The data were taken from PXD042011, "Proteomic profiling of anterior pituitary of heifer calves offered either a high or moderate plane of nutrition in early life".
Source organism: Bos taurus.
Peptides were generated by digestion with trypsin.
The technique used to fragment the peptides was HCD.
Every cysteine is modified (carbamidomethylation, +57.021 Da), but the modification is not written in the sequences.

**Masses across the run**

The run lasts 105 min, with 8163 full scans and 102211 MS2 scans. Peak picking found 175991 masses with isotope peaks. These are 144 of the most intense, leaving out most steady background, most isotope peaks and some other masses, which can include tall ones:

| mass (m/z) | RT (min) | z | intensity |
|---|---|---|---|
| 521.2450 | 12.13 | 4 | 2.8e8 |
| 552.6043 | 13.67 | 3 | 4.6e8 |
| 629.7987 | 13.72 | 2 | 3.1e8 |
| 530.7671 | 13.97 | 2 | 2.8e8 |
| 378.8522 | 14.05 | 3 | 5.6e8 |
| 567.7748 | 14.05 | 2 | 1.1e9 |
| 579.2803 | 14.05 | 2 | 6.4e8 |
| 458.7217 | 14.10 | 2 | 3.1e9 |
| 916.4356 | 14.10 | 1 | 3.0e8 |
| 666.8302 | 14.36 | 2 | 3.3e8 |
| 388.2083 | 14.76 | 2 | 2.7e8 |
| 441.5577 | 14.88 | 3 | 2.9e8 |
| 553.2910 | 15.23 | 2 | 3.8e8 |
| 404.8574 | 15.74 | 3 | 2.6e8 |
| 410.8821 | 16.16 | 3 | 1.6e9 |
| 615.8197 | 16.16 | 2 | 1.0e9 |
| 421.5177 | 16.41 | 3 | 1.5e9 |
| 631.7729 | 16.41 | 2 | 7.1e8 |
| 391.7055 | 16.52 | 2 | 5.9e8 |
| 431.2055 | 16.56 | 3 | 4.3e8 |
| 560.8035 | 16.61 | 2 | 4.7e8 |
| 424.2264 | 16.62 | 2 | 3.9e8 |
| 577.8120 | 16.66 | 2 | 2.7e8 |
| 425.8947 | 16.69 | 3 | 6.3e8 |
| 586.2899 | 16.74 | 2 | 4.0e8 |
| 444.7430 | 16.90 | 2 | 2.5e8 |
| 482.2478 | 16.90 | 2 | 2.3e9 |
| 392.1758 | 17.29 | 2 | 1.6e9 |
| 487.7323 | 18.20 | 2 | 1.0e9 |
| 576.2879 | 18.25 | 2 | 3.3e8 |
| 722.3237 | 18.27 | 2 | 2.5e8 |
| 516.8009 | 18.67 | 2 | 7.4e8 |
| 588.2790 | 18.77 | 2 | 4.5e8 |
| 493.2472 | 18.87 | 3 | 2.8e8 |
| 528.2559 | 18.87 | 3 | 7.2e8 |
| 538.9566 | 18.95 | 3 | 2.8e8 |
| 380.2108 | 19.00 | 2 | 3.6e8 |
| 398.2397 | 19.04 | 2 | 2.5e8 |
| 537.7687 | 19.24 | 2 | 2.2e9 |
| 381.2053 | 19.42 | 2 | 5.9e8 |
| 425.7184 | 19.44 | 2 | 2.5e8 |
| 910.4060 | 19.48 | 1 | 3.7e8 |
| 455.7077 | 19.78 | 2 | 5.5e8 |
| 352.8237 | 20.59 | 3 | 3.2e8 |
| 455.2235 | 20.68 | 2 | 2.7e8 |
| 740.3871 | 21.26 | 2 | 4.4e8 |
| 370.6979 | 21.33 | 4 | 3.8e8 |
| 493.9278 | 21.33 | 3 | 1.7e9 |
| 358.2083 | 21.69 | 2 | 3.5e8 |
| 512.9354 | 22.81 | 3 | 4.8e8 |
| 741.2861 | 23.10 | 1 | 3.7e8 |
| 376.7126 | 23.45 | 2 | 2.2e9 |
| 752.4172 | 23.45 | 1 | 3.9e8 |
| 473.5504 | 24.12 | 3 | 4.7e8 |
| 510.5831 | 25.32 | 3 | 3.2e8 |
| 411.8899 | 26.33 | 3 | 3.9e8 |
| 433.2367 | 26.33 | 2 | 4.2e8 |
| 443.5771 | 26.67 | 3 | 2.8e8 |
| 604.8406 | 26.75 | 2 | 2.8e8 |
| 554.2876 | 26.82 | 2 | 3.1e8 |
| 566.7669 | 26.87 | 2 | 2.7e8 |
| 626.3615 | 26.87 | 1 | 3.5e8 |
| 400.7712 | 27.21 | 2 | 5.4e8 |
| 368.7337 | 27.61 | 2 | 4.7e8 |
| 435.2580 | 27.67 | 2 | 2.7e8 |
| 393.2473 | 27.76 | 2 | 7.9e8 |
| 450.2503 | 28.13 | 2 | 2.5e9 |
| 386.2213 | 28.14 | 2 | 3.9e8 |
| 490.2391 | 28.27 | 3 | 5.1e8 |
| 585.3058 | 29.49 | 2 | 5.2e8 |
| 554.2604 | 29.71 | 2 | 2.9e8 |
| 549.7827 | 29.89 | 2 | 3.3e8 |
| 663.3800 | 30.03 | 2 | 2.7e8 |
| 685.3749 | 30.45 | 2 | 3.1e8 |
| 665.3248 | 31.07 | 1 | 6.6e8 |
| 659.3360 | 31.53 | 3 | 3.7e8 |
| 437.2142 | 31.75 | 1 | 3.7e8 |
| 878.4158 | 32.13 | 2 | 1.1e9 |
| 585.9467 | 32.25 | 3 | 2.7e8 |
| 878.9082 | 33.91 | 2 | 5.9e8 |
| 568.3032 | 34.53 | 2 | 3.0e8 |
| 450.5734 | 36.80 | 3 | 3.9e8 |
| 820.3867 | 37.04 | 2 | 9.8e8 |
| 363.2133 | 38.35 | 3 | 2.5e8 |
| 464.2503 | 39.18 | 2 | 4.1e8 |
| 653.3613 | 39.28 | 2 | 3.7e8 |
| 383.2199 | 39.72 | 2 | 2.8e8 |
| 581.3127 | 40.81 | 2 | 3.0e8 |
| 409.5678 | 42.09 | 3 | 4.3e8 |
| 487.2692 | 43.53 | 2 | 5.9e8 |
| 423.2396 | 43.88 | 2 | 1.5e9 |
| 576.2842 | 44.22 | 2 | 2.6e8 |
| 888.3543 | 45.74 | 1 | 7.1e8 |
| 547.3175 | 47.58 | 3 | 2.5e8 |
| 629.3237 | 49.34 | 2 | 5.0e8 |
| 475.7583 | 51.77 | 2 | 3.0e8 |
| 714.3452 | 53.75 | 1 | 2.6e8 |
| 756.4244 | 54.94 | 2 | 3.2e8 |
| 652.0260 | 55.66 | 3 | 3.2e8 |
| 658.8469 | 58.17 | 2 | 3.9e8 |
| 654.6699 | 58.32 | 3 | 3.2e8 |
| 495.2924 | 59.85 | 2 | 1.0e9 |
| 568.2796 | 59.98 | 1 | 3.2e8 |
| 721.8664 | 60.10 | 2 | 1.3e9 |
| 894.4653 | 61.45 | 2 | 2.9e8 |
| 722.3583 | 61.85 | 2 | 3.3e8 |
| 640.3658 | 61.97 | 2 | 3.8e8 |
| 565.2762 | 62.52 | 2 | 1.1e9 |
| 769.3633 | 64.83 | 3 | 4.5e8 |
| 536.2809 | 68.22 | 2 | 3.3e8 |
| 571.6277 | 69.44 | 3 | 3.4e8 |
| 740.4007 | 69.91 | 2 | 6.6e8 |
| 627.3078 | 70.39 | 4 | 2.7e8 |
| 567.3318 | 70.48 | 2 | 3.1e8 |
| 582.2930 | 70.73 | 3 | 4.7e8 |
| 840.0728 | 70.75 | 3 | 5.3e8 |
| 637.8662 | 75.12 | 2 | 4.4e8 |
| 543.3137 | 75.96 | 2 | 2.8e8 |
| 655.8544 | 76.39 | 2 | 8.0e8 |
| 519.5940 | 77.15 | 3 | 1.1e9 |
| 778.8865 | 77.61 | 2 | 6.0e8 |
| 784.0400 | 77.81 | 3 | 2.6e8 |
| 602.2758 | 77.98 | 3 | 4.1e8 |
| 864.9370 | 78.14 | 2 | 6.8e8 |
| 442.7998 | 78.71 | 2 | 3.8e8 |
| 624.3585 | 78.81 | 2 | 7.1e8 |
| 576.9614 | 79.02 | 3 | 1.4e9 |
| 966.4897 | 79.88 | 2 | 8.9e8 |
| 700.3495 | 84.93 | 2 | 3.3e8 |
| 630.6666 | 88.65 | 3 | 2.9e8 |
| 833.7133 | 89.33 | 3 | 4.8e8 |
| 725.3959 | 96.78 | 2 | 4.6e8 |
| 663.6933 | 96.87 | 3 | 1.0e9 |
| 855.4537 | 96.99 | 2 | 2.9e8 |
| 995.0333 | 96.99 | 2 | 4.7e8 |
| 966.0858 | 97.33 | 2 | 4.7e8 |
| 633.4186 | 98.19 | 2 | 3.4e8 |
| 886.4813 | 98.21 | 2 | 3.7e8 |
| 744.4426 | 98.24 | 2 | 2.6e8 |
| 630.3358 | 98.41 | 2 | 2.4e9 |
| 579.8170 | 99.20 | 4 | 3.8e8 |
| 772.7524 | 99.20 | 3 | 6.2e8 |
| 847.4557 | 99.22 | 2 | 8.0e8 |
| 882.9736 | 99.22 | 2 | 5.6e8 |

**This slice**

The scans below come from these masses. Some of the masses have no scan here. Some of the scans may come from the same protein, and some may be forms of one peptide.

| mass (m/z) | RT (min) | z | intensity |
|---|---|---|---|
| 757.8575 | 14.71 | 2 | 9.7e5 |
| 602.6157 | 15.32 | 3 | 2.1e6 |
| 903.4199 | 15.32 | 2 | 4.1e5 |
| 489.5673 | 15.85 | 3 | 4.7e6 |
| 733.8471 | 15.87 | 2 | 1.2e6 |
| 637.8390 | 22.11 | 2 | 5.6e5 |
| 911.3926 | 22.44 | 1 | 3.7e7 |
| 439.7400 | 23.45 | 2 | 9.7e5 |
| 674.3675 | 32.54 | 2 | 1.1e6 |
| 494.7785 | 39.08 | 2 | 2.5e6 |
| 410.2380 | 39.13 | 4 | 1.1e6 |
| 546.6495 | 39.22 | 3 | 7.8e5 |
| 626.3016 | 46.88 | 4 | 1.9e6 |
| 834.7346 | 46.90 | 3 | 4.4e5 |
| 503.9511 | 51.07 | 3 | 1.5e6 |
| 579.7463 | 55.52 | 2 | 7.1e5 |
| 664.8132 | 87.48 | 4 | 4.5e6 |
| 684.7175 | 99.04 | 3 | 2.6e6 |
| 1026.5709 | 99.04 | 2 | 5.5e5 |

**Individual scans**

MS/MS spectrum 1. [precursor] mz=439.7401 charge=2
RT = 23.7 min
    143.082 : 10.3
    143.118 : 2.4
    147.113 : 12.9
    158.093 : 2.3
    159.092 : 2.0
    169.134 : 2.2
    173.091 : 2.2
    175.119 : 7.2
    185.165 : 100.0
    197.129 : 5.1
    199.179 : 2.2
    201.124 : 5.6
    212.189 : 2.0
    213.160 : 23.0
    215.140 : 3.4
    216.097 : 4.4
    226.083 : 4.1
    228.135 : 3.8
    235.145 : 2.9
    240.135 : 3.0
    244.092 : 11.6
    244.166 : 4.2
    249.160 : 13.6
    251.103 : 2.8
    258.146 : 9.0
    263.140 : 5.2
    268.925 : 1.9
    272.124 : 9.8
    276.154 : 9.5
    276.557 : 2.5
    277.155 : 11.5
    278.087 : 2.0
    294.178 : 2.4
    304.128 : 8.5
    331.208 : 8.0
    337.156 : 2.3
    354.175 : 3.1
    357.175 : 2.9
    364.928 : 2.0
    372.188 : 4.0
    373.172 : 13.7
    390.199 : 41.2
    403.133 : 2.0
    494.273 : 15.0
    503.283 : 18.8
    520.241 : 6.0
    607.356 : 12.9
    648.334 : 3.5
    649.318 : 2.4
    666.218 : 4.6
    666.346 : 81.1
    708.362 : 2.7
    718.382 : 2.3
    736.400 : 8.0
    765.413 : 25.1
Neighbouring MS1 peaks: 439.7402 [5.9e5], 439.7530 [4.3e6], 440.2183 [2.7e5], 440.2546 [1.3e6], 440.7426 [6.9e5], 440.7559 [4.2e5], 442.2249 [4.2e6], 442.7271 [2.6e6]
Proposed peptide: AAEIYGVR
Confidence: fairly high
Fragment assignments: 494.273 [y4], 607.356 [y5], 143.082 [b2], 272.124 [b3], 331.208 [y3], 736.400 [y6], 175.119 [y1], 158.093 [y1-NH3], 718.382 [y6-H2O]
Likely also present: IVYINEK, 2+, precursor 439.75. Ions: 147.113 [y1], 213.160 [b2], 276.154 [y2], 390.199 [y3], 503.283 [y4], 666.346 [y5], 765.413 [y6]

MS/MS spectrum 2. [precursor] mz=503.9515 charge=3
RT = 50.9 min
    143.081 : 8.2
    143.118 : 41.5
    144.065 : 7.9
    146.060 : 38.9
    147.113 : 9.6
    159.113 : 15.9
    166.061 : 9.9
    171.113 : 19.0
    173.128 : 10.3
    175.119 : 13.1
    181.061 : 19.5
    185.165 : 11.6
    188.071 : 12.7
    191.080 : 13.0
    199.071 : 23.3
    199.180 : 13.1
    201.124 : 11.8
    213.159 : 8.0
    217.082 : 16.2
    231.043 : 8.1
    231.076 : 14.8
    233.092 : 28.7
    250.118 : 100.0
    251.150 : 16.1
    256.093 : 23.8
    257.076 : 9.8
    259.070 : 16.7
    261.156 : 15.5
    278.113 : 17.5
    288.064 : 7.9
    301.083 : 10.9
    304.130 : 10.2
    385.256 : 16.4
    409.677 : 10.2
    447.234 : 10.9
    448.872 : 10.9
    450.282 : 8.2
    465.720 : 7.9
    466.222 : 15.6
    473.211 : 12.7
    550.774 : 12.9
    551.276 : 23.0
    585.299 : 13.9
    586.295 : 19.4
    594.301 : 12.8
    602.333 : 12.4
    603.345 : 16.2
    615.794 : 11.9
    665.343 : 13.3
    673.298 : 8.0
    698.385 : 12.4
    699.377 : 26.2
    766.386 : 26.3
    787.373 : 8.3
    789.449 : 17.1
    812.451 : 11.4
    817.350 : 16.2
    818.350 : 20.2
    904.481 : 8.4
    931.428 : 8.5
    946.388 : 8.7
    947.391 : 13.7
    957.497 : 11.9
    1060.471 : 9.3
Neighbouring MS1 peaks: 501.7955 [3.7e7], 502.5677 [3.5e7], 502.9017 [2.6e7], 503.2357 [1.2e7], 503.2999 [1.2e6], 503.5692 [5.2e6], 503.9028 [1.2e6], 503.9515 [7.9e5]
Proposed peptide: RNSDLLLLVDSHK
Confidence: fairly high
Fragment assignments: 699.377 [b6], 586.295 [b5], 585.299 [y5], 473.211 [b4], 698.385 [y6], 812.451 [b7], 147.113 [y1]

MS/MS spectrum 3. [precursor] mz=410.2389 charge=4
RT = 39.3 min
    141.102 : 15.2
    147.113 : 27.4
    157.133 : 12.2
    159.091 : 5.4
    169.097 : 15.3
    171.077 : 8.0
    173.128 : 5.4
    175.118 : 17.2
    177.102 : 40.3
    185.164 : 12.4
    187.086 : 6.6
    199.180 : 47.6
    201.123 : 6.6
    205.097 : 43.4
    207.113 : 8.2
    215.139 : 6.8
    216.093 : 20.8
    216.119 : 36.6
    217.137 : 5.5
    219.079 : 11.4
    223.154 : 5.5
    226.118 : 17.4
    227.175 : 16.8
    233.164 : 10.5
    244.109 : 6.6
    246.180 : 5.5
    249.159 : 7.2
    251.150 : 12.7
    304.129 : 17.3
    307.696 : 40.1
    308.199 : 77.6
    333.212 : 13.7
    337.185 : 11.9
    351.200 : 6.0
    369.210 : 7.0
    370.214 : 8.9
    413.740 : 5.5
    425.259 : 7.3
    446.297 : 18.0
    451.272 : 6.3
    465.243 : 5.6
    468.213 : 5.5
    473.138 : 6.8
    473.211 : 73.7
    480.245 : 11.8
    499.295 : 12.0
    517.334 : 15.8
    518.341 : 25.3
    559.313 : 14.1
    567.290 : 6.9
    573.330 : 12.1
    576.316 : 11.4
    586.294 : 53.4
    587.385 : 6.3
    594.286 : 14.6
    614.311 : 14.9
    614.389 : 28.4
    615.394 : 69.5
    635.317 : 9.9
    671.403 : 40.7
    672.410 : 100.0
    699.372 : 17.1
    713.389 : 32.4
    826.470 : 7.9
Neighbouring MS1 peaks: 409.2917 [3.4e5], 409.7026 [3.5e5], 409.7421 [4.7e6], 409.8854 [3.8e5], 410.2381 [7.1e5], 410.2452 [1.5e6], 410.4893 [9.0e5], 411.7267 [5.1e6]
Against scan 2, the neutral mass is about 128.09 Da heavier. Recurring here: scan 2's b4, b5, b6 and y1. Moved by the same mass: scan 2's y5 to 713.389 (y6 here), y6 to 826.470 (y7 here).
Proposed peptide: RNSDLLLLVDSHKK
Confidence: high
Fragment assignments: 473.211 [b4], 586.294 [b5], 713.389 [y6], 147.113 [y1], 699.372 [b6], 614.311 [y5], 499.295 [y4], 826.470 [y7], 413.740 [y7++]

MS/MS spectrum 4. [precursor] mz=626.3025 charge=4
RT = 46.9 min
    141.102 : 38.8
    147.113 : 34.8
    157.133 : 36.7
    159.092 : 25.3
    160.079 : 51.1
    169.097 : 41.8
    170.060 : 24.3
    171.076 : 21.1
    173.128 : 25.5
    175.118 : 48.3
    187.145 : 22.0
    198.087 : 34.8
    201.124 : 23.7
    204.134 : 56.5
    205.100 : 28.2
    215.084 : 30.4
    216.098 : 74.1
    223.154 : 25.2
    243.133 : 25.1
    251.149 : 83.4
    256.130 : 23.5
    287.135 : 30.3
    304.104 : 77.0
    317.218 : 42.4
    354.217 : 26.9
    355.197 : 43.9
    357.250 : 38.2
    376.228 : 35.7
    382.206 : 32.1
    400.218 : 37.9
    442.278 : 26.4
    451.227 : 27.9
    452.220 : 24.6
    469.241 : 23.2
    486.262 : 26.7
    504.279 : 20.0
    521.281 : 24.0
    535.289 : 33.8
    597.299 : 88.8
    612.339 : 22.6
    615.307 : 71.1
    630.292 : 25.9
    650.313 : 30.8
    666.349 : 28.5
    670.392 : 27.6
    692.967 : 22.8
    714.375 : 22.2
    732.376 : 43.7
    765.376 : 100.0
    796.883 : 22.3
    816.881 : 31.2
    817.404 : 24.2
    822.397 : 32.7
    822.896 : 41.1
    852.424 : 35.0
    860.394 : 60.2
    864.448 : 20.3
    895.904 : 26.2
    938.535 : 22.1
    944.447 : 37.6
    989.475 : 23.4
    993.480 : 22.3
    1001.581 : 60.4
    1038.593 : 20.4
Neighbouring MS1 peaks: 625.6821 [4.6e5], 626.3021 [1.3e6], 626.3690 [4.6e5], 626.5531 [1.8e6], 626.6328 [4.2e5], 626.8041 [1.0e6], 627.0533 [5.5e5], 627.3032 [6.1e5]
Proposed peptide: QSAISQPASGNTFSHHSMVSMLGK
Confidence: high
Fragment assignments: 765.376 [b8-H2O], 597.299 [b6-H2O], 216.098 [b2], 615.307 [b6], 860.394 [y16++], 204.134 [y2], 317.218 [y3], 400.218 [b4], 944.447 [y18++], 852.424 [y8], 198.087 [b2-H2O], 147.113 [y1], 535.289 [y5], 382.206 [b4-H2O], 816.881 [y15++], 287.135 [b3], 895.904 [y17++], 256.130 [internal PAS], 989.475 [y9], 469.241 [b5-H2O]

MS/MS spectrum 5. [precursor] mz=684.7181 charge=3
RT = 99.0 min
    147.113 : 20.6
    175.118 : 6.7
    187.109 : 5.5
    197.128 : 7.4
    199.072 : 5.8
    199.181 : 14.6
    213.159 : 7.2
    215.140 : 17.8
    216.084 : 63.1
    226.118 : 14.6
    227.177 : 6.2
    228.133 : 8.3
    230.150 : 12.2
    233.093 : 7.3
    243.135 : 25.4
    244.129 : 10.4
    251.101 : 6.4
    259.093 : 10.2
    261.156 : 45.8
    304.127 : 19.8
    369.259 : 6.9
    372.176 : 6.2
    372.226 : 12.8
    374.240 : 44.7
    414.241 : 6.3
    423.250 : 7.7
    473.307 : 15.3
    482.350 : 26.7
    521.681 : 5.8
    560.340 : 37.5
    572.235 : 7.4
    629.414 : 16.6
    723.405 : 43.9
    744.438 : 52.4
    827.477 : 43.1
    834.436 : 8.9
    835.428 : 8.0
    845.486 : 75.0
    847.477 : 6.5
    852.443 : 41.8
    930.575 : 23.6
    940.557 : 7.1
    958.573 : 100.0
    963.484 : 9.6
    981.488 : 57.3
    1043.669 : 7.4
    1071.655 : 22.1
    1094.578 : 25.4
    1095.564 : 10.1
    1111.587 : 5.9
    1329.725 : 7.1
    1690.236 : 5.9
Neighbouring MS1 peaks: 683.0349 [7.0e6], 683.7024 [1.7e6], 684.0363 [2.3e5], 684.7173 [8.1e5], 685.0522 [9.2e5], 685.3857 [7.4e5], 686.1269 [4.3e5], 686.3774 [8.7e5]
Proposed peptide: RIVLFDTLLEEYSVLNK
Confidence: high
Fragment assignments: 958.573 [b8], 845.486 [b7], 981.488 [y8], 744.438 [b6], 261.156 [y2], 374.240 [y3], 723.405 [y6], 827.477 [b7-H2O], 852.443 [y7], 560.340 [y5], 482.350 [b4], 243.135 [internal LE], 1094.578 [y9], 930.575 [a8], 1071.655 [b9], 147.113 [y1], 215.140 [internal TL], 629.414 [b5], 473.307 [y4], 199.181 [internal LL-CO], 244.129 [y2-NH3], 259.093 [internal EE], 963.484 [y8-H2O], 834.436 [y7-H2O], 228.133 [internal LN], 835.428 [y7-NH3], 423.250 [b7++], 197.128 [internal TL-H2O], 233.093 [internal YS-H2O], 213.159 [internal IV], 1329.725 [b11], 940.557 [b8-H2O], 369.259 [b3], 251.101 [internal YS], 414.241 [b7-H2O++], 372.176 [internal LEE], 227.177 [internal LL], 187.109 [internal SV]

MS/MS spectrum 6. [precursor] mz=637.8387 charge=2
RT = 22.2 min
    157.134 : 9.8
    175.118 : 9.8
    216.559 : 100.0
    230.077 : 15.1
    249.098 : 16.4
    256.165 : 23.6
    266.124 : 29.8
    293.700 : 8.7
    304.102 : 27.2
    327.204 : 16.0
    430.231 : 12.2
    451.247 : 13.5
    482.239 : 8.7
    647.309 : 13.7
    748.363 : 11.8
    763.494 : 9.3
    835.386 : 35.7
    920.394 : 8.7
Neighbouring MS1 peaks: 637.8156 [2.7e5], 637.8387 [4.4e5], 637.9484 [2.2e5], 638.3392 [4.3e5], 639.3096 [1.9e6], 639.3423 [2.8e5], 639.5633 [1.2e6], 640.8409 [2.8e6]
Proposed peptide: LAAALSTGQESAR
Confidence: high
Fragment assignments: 835.386 [y8], 256.165 [b3], 327.204 [b4], 647.309 [y6], 748.363 [y7], 157.134 [a2], 175.118 [y1]

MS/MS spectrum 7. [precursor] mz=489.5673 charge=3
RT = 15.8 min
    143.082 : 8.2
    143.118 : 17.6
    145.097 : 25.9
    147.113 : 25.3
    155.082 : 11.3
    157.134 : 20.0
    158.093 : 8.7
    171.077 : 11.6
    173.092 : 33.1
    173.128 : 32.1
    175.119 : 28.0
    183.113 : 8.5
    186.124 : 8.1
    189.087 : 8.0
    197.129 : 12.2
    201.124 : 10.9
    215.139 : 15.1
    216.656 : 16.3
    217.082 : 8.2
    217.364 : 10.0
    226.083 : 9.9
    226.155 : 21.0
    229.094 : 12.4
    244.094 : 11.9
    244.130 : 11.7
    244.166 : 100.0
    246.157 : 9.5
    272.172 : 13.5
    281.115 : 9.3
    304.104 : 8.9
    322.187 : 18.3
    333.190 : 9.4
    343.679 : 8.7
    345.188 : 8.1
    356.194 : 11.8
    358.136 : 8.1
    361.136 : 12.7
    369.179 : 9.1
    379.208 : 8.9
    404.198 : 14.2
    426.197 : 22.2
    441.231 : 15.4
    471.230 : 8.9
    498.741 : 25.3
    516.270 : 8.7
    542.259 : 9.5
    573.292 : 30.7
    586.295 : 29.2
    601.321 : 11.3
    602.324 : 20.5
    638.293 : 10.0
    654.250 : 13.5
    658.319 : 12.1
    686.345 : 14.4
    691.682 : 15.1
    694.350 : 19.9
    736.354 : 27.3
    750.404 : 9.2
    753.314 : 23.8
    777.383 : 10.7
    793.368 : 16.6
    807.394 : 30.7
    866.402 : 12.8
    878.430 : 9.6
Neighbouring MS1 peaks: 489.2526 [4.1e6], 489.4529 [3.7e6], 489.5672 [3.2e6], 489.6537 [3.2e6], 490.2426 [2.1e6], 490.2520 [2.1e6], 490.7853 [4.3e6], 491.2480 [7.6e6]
Proposed peptide: GGNELDTDNHAVPK
Confidence: high
Fragment assignments: 244.166 [y2], 147.113 [y1], 498.741 [y9++], 226.155 [y2-H2O], 441.231 [y8++], 229.094 [b3], 333.190 [y6++], 358.136 [b4]

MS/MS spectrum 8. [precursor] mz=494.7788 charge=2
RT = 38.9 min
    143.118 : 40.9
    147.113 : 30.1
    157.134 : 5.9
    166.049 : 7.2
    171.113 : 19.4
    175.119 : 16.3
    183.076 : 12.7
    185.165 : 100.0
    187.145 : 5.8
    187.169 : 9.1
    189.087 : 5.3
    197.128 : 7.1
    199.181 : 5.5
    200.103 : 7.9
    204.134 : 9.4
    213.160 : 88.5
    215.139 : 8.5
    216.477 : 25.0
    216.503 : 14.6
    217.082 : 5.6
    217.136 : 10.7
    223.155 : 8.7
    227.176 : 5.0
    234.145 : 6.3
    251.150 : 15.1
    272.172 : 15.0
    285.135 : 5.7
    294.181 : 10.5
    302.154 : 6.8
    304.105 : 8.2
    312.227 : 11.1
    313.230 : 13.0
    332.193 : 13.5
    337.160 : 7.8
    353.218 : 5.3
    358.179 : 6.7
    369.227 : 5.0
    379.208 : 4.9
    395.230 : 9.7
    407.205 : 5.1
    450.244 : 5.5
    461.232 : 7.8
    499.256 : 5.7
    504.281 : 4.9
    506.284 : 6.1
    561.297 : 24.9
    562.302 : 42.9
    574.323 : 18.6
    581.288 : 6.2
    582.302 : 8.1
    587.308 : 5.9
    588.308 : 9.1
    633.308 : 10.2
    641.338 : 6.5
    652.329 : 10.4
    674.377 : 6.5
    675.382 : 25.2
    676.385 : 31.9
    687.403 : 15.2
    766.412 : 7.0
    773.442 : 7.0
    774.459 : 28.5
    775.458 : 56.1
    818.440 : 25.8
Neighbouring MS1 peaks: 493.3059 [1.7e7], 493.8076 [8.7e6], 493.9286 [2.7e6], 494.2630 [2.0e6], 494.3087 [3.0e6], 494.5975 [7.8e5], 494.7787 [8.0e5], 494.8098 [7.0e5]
Proposed peptide: AVMLLEGQK
Confidence: high
Fragment assignments: 143.118 [a2], 147.113 [y1], 818.440 [y7], 171.113 [b2], 574.323 [y5], 687.403 [y6], 332.193 [y3], 461.232 [y4], 302.154 [b3]
Likely also present: AQHLHQLAADTFK, 3+, precursor 493.93. Ions: 200.103 [b2], 294.181 [y2], 337.160 [b3], 395.230 [y3], 450.244 [b4], 587.308 [b5], 652.329 [y6]

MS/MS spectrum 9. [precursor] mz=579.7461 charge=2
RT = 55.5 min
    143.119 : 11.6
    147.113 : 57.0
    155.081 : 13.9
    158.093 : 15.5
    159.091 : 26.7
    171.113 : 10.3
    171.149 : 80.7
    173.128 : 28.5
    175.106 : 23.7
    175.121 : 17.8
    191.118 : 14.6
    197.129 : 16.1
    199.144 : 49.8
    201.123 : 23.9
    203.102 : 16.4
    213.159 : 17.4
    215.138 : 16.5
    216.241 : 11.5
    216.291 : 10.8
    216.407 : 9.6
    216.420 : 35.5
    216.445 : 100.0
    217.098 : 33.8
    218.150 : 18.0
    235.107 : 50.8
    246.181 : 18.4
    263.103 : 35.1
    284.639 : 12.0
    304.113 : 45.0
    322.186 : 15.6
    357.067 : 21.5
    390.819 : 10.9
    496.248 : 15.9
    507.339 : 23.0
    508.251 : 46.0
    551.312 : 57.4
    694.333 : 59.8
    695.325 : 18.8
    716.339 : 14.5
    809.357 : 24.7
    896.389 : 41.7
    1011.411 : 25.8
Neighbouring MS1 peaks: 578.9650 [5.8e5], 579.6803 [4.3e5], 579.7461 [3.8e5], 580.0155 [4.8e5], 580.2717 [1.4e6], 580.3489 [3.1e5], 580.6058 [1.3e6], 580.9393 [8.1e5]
Proposed peptide: FDSDWGEFR
Confidence: high
Fragment assignments: 694.333 [y5], 235.107 [a2], 508.251 [y4], 896.389 [y7], 263.103 [b2], 159.091 [imm W], 1011.411 [y8], 809.357 [y6], 175.121 [y1], 322.186 [y2], 158.093 [y1-NH3]

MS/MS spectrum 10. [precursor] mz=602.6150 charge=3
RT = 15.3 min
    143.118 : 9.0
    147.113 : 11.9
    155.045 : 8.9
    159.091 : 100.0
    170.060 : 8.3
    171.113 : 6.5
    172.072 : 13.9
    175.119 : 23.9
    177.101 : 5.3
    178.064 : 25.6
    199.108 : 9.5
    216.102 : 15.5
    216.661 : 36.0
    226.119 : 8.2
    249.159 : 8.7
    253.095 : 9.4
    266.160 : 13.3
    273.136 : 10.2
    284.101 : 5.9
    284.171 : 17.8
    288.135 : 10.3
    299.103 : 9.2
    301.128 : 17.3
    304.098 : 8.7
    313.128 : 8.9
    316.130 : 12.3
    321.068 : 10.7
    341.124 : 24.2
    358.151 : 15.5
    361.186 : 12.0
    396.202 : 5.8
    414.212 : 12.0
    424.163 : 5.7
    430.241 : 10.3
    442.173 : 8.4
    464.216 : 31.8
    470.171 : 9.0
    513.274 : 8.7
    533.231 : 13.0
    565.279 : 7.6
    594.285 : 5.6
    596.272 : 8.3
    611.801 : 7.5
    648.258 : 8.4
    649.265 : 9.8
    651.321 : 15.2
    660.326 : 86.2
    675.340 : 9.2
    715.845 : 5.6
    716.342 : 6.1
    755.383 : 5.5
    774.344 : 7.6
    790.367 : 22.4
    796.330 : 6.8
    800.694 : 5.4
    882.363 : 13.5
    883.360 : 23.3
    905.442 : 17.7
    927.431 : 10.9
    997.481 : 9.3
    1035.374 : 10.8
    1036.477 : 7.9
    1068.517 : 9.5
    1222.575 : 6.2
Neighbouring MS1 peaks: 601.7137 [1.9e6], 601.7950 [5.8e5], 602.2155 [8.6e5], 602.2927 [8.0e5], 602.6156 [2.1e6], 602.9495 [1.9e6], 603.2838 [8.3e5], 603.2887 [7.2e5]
Proposed peptide: GNWEPPQNQNQTQHK
Confidence: high
Fragment assignments: 159.091 [imm W], 660.326 [y11++], 341.124 [b3-NH3], 284.171 [y2], 358.151 [b3], 651.321 [y11-H2O++], 172.072 [b2], 266.160 [y2-H2O], 147.113 [y1], 997.481 [y8], 470.171 [b4-NH3], 155.045 [b2-NH3], 513.274 [y4], 611.801 [y10++], 716.342 [y12-H2O++ 13C], 715.845 [y12-H2O++], 755.383 [y6]
Likely also present: CCSFDGDADR, 2+, precursor 601.71. Ions: 175.119 [y1], 321.068 [b2], 361.186 [y3], 533.231 [y5], 648.258 [y6], 882.363 [y8]

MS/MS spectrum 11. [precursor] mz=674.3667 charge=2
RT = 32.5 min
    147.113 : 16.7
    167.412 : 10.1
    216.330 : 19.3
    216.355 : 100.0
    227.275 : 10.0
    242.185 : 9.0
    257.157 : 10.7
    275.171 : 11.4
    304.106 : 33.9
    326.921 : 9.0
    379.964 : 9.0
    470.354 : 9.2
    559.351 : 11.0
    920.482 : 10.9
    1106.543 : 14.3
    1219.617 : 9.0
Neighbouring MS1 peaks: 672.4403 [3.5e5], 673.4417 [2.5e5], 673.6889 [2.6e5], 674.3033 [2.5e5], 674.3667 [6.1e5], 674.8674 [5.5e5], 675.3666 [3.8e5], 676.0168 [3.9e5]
Proposed peptide: KLADQFLQEQK
Confidence: high
Fragment assignments: 147.113 [y1], 1106.543 [y9], 275.171 [y2], 920.482 [y7], 242.185 [b2]

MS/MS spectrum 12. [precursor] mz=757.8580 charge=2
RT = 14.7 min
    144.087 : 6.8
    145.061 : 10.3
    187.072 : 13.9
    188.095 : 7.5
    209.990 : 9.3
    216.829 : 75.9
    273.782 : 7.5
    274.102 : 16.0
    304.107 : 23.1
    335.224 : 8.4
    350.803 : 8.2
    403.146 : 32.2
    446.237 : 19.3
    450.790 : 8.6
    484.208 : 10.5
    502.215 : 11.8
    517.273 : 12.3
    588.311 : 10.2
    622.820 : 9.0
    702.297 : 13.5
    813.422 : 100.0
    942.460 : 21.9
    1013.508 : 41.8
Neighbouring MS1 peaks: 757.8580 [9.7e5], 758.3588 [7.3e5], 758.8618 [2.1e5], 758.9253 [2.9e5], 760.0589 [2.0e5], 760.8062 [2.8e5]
Proposed peptide: SGEEVAEPQAAGGGQK
Confidence: high
Fragment assignments: 813.422 [y9], 1013.508 [y11], 403.146 [b4], 942.460 [y10], 446.237 [y5], 274.102 [b3], 187.072 [internal GE], 702.297 [b7], 517.273 [y6], 502.215 [b5], 484.208 [b5-H2O], 145.061 [b2], 588.311 [y7]

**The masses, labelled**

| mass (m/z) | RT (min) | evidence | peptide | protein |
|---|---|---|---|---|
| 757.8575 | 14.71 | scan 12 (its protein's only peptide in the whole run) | SGEEVAEPQAAGGGQK | NPPC (rests on one peptide) |
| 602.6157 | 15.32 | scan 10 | GNWEPPQNQNQTQHK | UBAP2L |
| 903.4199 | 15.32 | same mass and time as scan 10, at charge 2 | GNWEPPQNQNQTQHK | UBAP2L |
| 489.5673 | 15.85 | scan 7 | GGNELDTDNHAVPK | GOLM2 |
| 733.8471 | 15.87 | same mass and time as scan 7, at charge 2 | GGNELDTDNHAVPK | GOLM2 |
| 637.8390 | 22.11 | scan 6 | LAAALSTGQESAR | MOCS3 |
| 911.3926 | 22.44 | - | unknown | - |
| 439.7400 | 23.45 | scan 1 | AAEIYGVR | TAGLN3 |
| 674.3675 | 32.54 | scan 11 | KLADQFLQEQK | GOLM2 |
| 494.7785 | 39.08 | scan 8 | AVMLLEGQK | SDR39U1 |
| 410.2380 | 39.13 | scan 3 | RNSDLLLLVDSHKK | GOLM2 |
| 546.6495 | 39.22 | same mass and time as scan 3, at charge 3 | RNSDLLLLVDSHKK | GOLM2 |
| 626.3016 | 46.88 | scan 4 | QSAISQPASGNTFSHHSMVSMLGK | UBAP2L |
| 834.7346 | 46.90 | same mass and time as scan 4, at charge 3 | QSAISQPASGNTFSHHSMVSMLGK | UBAP2L |
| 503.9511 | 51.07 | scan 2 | RNSDLLLLVDSHK | GOLM2 |
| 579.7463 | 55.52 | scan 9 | FDSDWGEFR | BoLA-DRB3 |
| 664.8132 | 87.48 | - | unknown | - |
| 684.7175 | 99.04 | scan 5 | RIVLFDTLLEEYSVLNK | ZMPSTE24 |
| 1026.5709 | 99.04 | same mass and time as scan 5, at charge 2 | RIVLFDTLLEEYSVLNK | ZMPSTE24 |

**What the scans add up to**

- Scans 2, 3, 7 and 11: 4 peptides of Protein GOLM2 (GOLM2, A2VE10). These scans cover residues 66-79, 182-192 and 202-215 of its 380 residues.
- Scans 4 and 10: 2 peptides of Ubiquitin associated protein 2 like (UBAP2L, A0AAA9TFY7). These scans cover residues 12-26 and 321-344 of its 1172 residues.